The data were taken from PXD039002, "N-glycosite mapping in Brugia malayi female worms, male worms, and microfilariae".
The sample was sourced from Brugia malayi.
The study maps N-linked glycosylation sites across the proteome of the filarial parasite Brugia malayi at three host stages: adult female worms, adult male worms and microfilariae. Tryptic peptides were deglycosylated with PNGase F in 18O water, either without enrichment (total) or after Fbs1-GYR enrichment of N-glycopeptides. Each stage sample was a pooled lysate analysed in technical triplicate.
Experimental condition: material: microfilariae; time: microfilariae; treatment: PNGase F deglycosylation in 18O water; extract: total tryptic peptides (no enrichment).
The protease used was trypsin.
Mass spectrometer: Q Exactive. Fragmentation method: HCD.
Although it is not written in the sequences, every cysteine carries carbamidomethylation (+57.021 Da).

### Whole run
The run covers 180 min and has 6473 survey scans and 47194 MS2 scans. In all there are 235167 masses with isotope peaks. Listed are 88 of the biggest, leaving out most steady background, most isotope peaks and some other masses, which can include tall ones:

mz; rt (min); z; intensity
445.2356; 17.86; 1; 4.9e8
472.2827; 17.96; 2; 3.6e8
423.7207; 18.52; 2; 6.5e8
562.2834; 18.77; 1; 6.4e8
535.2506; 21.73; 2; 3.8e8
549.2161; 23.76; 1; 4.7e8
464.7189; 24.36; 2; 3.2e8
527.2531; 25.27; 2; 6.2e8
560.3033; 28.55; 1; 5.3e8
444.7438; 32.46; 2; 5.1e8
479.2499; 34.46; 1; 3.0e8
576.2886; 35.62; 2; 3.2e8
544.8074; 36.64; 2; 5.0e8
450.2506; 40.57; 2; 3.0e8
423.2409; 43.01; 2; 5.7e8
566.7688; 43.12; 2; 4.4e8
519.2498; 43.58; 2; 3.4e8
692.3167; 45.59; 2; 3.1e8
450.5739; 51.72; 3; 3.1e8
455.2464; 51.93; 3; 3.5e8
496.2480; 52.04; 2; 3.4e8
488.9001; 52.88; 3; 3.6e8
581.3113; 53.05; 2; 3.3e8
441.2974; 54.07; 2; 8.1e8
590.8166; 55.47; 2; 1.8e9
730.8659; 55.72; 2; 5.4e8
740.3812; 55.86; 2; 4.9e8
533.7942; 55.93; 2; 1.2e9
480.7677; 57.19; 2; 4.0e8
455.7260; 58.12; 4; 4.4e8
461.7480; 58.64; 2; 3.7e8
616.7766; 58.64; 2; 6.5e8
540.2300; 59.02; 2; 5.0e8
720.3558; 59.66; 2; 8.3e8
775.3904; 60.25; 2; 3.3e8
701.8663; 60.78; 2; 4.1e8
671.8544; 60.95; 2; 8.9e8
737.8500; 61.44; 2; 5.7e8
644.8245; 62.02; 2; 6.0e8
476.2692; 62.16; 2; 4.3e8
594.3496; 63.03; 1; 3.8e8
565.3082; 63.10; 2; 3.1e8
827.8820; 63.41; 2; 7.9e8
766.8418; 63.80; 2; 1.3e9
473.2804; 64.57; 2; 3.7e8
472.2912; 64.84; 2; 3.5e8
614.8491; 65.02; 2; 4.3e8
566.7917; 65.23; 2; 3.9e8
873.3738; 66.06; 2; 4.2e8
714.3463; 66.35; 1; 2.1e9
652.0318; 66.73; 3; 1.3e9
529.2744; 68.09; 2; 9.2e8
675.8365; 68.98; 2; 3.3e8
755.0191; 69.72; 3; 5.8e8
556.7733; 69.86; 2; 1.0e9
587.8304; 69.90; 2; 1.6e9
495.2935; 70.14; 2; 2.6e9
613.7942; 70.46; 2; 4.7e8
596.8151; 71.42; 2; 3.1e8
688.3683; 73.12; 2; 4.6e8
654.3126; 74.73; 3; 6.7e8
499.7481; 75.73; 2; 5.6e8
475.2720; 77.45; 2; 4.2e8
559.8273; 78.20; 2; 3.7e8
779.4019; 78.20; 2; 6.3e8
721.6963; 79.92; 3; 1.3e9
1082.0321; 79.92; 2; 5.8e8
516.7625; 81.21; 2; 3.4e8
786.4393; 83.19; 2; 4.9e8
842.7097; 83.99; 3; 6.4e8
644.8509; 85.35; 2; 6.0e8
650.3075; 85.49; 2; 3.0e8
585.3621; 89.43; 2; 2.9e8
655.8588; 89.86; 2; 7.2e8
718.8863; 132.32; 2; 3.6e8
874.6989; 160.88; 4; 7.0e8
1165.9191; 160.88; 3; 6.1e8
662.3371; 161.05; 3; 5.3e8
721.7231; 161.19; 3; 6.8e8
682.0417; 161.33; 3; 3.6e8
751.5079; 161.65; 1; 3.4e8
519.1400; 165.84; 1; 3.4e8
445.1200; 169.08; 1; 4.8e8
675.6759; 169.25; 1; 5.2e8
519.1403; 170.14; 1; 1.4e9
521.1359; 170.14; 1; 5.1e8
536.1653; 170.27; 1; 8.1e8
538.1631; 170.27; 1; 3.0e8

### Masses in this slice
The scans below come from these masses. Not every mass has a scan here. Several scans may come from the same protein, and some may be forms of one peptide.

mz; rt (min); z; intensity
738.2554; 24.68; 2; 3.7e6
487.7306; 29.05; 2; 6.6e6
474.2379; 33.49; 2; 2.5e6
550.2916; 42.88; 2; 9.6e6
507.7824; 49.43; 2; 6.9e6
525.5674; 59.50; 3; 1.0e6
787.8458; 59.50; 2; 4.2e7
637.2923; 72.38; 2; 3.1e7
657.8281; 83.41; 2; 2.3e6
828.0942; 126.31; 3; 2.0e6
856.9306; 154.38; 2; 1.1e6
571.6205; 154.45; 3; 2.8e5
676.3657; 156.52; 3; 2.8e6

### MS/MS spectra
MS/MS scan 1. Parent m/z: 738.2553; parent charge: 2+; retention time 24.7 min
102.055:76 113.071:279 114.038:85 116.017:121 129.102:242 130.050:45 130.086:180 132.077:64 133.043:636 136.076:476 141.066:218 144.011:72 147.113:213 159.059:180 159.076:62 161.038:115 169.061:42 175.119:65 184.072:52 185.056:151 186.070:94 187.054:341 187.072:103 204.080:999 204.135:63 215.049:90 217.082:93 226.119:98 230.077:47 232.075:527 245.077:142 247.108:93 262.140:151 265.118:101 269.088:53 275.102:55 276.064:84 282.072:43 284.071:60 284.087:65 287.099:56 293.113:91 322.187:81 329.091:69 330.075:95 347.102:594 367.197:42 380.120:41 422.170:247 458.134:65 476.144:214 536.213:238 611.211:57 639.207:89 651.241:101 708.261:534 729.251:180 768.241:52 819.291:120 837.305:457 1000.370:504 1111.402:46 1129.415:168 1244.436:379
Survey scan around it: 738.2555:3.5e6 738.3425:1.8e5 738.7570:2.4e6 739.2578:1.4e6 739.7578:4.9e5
Peptide call: CADEYEGDNCDK
Confidence: confident, 99%
Not ruled out: none
Protein: Bm1904 (Bm1904, A0A0K0J3M3)
Annotation:
204.080  a2
133.043  a1
347.102  b3
708.261  y6
232.075  b2
1000.370  y8
136.076  immonium Y
837.305  y7
1244.436  y10
422.170  y3
129.102  y1-H2O
536.213  y4
476.144  b4
147.113  y1
130.086  y1-NH3
729.251  prec-H2O(2+)
1129.415  y9
262.140  y2
245.077  int(DE)
819.291  y7-H2O
187.072  int(AD)
265.118  int(EY-CO)
651.241  y5
217.082  int(DE-CO)
293.113  int(EY)
639.207  b5
276.064  int(CD)
102.055  immonium E
329.091  b3-H2O
458.134  b4-H2O
159.076  int(AD-CO)
611.211  a5
287.099  int(GDN)
275.102  int(EY-H2O)
230.077  int(DN)
1111.402  y9-H2O

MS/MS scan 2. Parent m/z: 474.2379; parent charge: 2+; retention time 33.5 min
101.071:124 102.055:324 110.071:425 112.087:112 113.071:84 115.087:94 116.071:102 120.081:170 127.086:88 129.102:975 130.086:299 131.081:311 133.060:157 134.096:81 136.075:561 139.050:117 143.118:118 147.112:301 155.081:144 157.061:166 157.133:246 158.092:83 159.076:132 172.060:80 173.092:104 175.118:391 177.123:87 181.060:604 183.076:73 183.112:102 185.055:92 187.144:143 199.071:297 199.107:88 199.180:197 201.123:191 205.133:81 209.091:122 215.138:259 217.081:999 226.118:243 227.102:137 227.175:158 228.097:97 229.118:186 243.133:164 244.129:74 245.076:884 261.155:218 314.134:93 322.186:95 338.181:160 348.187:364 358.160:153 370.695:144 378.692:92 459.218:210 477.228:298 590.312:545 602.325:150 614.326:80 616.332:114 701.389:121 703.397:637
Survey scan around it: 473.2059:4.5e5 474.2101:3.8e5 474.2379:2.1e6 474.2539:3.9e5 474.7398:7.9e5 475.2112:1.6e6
Peptide call: DELLESNK
Confidence: fairly confident, 95%
Not ruled out: none
Protein: V-type proton ATPase subunit H (bma-vha-15, A0A0K0JKD9)
Annotation:
217.081  a2
129.102  y1-H2O
245.076  b2
703.397  y6
590.312  y5
348.187  y3
102.055  immonium E
147.112  y1
130.086  y1-NH3
477.228  y4
261.155  y2
459.218  y4-H2O
358.160  b3
244.129  y2-NH3

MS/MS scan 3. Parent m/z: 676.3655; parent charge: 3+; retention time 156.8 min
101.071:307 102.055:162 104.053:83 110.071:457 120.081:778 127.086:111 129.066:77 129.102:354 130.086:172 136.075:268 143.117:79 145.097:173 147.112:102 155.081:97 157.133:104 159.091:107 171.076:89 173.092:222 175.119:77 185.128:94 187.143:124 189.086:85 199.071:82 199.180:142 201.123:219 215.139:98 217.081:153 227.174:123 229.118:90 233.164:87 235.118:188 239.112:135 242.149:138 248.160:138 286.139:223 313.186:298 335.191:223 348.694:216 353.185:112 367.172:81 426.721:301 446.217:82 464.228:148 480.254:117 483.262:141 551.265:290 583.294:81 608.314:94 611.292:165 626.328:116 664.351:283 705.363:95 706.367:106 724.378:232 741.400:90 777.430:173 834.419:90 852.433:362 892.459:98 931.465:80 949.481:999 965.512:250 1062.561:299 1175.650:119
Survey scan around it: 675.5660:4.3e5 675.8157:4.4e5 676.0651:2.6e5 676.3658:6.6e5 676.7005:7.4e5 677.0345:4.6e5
Peptide call: FPHTGAIQILGDILSESTK
Confidence: confident, 99%
Not ruled out: none
Protein: V-type proton ATPase subunit H (bma-vha-15, A0A0K0JKD9)
Annotation:
949.481  y9
120.081  immonium F
110.071  immonium H
852.433  b8
129.102  y1-H2O
101.071  immonium Q
426.721  b8(2+)
1062.561  y10
313.186  int(AIQ)
551.265  y5
664.351  y6
965.512  b9
724.378  b7
286.139  int(LGD)
335.191  y3
201.123  int(LS)
235.118  int(PH)
777.430  y7
130.086  y1-NH3
611.292  b6
102.055  immonium E
217.081  int(SE)
464.228  y4
199.180  int(IL-CO)
483.262  b9(2+)
242.149  int(IQ)
248.160  y2
239.112  int(HT)
227.174  int(IL)
1175.650  y11
706.367  b7-H2O
157.133  int(AI-CO)
147.112  y1
892.459  y8
185.128  int(AI)
229.118  int(DI)
834.419  b8-H2O
171.076  int(ST-H2O)
189.086  int(ST)
199.071  int(SE-H2O)
367.172  int(HTGA)
583.294  a6
931.465  y9-H2O
129.066  int(GA)

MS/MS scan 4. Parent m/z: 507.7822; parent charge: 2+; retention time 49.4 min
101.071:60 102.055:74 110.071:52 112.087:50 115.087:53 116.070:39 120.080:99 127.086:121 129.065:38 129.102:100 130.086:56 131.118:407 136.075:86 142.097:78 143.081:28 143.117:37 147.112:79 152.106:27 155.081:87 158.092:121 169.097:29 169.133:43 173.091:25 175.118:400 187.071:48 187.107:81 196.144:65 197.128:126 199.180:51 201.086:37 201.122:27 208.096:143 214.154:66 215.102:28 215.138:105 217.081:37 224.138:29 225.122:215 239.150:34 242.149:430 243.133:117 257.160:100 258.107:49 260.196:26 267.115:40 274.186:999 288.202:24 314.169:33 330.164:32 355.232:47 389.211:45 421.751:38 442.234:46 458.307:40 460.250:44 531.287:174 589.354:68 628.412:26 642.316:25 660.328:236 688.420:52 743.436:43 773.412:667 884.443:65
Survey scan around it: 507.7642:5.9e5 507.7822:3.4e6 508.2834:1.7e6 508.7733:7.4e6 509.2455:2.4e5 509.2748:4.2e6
Peptide call: LQLEAADVR
Confidence: confident, 99%
Not ruled out: none
Protein: V-type proton ATPase subunit H (bma-vha-15, A0A0K0JKD9)
Annotation:
274.186  y2
773.412  y7
242.149  b2
175.118  y1
660.328  y6
225.122  b2-NH3
531.287  y5
158.092  y1-NH3
243.133  int(LE)
215.138  int(LE-CO)
257.160  y2-NH3
187.107  int(DV-CO)
102.055  immonium E
214.154  a2
884.443  y8-NH3
101.071  immonium Q
115.087  int(AA-CO)
112.087  immonium R-NH3
258.107  int(AAD)
187.071  int(AD)
355.232  b3
389.211  y3
460.250  y4
201.086  int(EA)
314.169  int(LEA)
224.138  b2-H2O
143.081  int(AA)
215.102  int(DV)
642.316  y6-H2O
173.091  int(EA-CO)

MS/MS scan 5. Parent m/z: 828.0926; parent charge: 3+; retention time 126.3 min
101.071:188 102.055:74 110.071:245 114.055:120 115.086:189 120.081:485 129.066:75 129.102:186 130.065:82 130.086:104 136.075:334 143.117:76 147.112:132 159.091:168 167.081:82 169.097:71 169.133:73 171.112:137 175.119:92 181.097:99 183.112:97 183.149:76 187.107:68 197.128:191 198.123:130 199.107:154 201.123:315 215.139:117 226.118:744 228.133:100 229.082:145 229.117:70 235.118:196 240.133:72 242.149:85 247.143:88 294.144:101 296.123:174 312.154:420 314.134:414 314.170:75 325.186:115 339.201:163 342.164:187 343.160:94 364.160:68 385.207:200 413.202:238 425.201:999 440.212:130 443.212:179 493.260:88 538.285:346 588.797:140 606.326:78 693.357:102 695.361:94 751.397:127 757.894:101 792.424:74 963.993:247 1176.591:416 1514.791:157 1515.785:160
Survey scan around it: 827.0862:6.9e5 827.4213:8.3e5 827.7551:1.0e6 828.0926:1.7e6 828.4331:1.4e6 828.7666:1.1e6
Peptide call: [Acetyl]-ADLTIPTDVPQIPQVDMISATSK
Confidence: fairly confident, 90%
Not ruled out: none
Protein: V-type proton ATPase subunit H (bma-vha-15, A0A0K0JKD9)
Annotation:
425.201  b4-H2O
312.154  int(DVP)
1176.591  y11
314.134  int(PTD)
538.285  b5-H2O
963.993  y18(2+)
413.202  int(PTDV)
101.071  immonium Q
342.164  b3
129.102  y1-H2O
443.212  b4
296.123  int(PTD-H2O)
339.201  int(PQI)
1515.785  y14 M+1
1514.791  y14
229.082  b2
588.797  y11(2+)
147.112  y1
440.212  int(DVPQ)
114.055  b1
325.186  int(VPQ)
130.086  y1-NH3
757.894  y14(2+)
343.160  int(QVD)
493.260  y5
314.170  a3

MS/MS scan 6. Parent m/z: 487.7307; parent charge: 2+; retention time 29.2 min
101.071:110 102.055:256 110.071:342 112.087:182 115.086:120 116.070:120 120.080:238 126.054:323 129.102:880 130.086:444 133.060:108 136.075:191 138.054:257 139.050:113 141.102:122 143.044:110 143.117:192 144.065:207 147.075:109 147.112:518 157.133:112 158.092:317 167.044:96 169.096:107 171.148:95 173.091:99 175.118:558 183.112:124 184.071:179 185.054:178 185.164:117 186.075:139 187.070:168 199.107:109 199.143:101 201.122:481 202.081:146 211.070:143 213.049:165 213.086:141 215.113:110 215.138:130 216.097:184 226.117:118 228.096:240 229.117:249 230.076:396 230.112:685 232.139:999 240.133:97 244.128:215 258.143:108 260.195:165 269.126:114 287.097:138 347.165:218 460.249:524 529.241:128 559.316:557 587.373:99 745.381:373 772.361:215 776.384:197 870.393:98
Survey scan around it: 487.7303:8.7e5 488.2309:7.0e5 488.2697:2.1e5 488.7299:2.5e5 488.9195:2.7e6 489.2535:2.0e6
Peptide call: NDGEVIDGR
Confidence: confident, 99%
Not ruled out: none
Protein: Bm1904 (Bm1904, A0A0K0J3M3)
Annotation:
232.139  y2
175.118  y1
559.316  y5
460.249  y4
230.076  b2
745.381  y7
158.092  y1-NH3
102.055  immonium E
347.165  y3
112.087  immonium R-NH3
213.049  b2-NH3
202.081  a2
287.097  b3
215.113  y2-NH3

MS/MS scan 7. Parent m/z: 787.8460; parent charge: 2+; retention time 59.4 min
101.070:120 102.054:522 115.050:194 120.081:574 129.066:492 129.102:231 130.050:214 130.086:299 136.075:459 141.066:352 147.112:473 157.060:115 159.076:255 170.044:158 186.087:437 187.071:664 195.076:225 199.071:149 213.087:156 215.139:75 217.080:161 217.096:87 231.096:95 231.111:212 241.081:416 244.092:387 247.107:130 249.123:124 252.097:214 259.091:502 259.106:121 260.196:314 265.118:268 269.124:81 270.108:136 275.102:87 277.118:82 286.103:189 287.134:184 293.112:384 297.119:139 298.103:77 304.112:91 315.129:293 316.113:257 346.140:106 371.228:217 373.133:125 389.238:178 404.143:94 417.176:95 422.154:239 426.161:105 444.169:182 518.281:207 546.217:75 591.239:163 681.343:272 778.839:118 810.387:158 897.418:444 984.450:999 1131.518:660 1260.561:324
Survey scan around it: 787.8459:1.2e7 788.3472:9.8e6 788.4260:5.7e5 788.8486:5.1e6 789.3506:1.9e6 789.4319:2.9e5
Peptide call: AGGEEFSSEYEEIK
Confidence: confident, 99%
Not ruled out: none
Protein: Bm1904 (Bm1904, A0A0K0J3M3)
Annotation:
984.450  y8
187.071  int(GE)
1131.518  y9
120.081  immonium F
102.054  immonium E
259.091  int(EE)
129.066  b2
147.112  y1
136.075  immonium Y
897.418  y7
186.087  b3
241.081  int(EE-H2O)
244.092  int(GGE)
293.112  int(EY)
1260.561  y10
260.196  y2
130.086  y1-NH3
315.129  b4
681.343  y5
265.118  int(EY-CO)
316.113  int(GEE)
159.076  int(GE-CO)
422.154  int(EYE)
129.102  y1-H2O
371.228  y3-H2O
518.281  y4
115.050  int(GG)
286.103  int(SSE-H2O)
287.134  a4
444.169  b5
389.238  y3
591.239  b6
217.080  int(SE)
810.387  y6
199.071  int(SE-H2O)
297.119  b4-H2O
373.133  int(GGEE)
249.123  int(EF-CO)
259.106  int(EF-H2O)
101.070  a2
778.839  prec-H2O(2+)
426.161  b5-H2O
231.096  int(EE-CO)
404.143  int(EYE-H2O)
304.112  int(SSE)
275.102  int(EY-H2O)
277.118  int(EF)
298.103  int(GEE-H2O)

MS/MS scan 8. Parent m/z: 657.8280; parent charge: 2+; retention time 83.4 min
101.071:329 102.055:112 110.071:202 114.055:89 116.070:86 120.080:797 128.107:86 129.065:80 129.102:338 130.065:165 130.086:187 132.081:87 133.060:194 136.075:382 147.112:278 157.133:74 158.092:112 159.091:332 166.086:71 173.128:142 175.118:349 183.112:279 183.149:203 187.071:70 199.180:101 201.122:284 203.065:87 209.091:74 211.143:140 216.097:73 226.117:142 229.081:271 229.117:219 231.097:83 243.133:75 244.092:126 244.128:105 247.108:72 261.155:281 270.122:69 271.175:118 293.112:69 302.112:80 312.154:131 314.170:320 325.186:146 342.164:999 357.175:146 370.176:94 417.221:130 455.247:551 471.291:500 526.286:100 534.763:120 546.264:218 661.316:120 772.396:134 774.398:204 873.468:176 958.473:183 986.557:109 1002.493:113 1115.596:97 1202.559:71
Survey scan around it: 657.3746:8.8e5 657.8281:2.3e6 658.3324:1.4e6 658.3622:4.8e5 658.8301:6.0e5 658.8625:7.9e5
Peptide call: IDQWDWPLNK
Confidence: confident, 99%
Not ruled out: none
Protein: Bm9080 (Bm18077, A0A0K0JY14)
Annotation:
471.291  y4
129.102  y1-H2O
159.091  immonium W
101.071  immonium Q
201.122  a2
261.155  y2
147.112  y1
229.117  b2
130.086  y1-NH3
958.473  y7
357.175  b3
325.186  int(PLN)
772.396  y6
534.763  y8-H2O(2+)
244.128  y2-NH3

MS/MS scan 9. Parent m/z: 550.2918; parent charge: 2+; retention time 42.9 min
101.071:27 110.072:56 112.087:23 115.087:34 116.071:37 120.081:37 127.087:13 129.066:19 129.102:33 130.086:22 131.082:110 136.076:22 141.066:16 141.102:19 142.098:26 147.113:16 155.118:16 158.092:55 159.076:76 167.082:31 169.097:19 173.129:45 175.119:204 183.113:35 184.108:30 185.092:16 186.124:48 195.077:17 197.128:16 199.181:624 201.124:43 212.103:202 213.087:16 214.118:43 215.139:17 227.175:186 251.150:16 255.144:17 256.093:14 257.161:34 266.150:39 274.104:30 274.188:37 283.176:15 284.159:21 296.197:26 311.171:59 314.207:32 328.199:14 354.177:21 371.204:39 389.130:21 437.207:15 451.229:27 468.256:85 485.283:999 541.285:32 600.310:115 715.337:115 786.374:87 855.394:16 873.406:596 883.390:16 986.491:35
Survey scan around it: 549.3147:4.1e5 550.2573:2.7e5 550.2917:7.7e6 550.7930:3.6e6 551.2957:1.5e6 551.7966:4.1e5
Peptide call: LLSADDPNVR
Confidence: confident, 99%
Not ruled out: none
Protein: V-type proton ATPase subunit H (bma-vha-15, A0A0K0JKD9)
Annotation:
485.283  y4
199.181  a2
873.406  y8
175.119  y1
212.103  int(PN)
227.175  b2
715.337  y6
600.310  y5
131.082  int(SA-CO)
786.374  y7
468.256  y4-NH3
159.076  int(SA)
311.171  int(PNV)
158.092  y1-NH3
186.124  int(NV-CO)
173.129  int(LS-CO)
201.124  int(LS)
214.118  int(NV)
371.204  y3-NH3
274.188  y2
986.491  y9
183.113  int(LS-H2O)
257.161  y2-NH3
541.285  prec-H2O(2+)
314.207  b3
184.108  int(PN-CO)
274.104  int(SAD)
296.197  b3-H2O
112.087  immonium R-NH3
389.130  int(SADD)
213.087  int(DP)
855.394  y8-H2O
141.066  int(SA-H2O)
185.092  int(DP-CO)
437.207  y8(2+)
256.093  int(SAD-H2O)

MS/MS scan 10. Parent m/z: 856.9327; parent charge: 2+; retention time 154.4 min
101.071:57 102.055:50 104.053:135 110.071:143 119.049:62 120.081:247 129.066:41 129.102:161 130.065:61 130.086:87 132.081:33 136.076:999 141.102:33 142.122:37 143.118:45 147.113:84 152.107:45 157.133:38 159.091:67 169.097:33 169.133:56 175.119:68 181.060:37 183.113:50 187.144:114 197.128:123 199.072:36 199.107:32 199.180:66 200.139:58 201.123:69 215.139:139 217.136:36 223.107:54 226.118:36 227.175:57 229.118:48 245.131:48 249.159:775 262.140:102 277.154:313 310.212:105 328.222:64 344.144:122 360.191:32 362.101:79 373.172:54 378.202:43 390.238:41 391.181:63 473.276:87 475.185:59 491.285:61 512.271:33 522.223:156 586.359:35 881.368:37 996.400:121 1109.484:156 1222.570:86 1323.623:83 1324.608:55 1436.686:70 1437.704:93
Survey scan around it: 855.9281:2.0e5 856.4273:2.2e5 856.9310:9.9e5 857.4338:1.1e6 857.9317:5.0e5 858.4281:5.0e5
Peptide call: YILTLLDDMIMEDK
Confidence: fairly confident, 90%
Not ruled out: none
Protein: V-type proton ATPase subunit H (bma-vha-15, A0A0K0JKD9)
Annotation:
136.076  immonium Y
249.159  a2
277.154  b2
129.102  y1-H2O
522.223  y4
1109.484  y9
215.139  int(LT)
104.053  immonium M
197.128  int(LT-H2O)
344.144  int(LDD)
996.400  y8
187.144  int(LT-CO)
310.212  int(ILT-H2O)
262.140  y2
473.276  b4-H2O
130.086  y1-NH3
1222.570  y10
147.113  y1
1323.623  y11
362.101  int(DDM)
1436.686  y12
201.123  int(LD-CO)
199.180  int(IL-CO)
328.222  int(ILT)
391.181  y3
491.285  b4
475.185  int(LDDM)
227.175  int(IL)
373.172  y3-H2O
102.055  immonium E
245.131  int(MI)
229.118  int(LD)
390.238  b3
881.368  y7
217.136  int(MI-CO)
586.359  b5-H2O

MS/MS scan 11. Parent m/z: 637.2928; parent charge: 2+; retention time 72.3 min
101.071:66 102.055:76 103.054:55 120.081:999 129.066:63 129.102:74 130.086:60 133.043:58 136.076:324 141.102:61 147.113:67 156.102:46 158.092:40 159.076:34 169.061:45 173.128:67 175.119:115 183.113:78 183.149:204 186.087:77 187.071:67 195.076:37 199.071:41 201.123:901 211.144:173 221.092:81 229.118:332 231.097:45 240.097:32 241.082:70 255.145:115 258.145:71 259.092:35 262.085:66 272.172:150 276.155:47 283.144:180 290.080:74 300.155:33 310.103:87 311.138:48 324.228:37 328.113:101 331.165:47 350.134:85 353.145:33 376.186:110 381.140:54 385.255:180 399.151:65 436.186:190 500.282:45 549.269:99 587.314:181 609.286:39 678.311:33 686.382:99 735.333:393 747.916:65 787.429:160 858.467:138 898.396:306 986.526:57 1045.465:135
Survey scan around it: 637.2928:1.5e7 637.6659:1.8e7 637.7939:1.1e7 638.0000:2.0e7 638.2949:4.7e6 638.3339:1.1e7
Peptide call: DLFYGEICEK
Confidence: confident, 99%
Not ruled out: none
Protein: Bm1904 (Bm1904, A0A0K0J3M3)
Annotation:
120.081  immonium F
201.123  a2
735.333  y6
229.118  b2
136.076  immonium Y
898.396  y7
436.186  y3
283.144  int(FY-CO)
1045.465  y8
376.186  b3
549.269  y4
350.134  int(YGE)
221.092  int(YG)
102.055  immonium E
129.102  y1-H2O
290.080  int(CE)
258.145  y2-H2O
147.113  y1
187.071  int(GE)
262.085  int(CE-CO)
130.086  y1-NH3
133.043  immonium C(cam)
311.138  int(FY)
276.155  y2
169.061  int(GE-H2O)
159.076  int(GE-CO)
300.155  int(GEI)
678.311  y5

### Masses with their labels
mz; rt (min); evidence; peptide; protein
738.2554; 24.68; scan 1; CADEYEGDNCDK; Bm1904 (A0A0K0J3M3)
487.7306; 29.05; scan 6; NDGEVIDGR; Bm1904 (A0A0K0J3M3)
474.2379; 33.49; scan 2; DELLESNK; bma-vha-15
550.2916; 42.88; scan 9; LLSADDPNVR; bma-vha-15
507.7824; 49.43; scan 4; LQLEAADVR; bma-vha-15
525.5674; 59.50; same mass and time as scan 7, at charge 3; AGGEEFSSEYEEIK; Bm1904 (A0A0K0J3M3)
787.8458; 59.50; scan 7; AGGEEFSSEYEEIK; Bm1904 (A0A0K0J3M3)
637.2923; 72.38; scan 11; DLFYGEICEK; Bm1904 (A0A0K0J3M3)
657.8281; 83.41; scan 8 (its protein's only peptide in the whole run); IDQWDWPLNK; Bm9080 (A0A0K0JY14) (rests on one peptide)
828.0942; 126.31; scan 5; [Acetyl]-ADLTIPTDVPQIPQVDMISATSK; bma-vha-15
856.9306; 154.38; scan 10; YILTLLDDMIMEDK; bma-vha-15
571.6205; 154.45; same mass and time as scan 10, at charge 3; YILTLLDDMIMEDK; bma-vha-15
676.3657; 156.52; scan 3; FPHTGAIQILGDILSESTK; bma-vha-15

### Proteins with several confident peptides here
- Scans 1, 6, 7 and 11: 4 peptides of Bm1904 (Bm1904, A0A0K0J3M3). These scans cover residues 70-83, 183-194, 200-208 and 213-222 of its 254 residues.
- Scans 2, 3, 4, 5, 9 and 10: 6 peptides of V-type proton ATPase subunit H (bma-vha-15, A0A0K0JKD9). These scans cover residues 2-33, 69-76, 98-111, 248-266 and 428-437 of its 469 residues.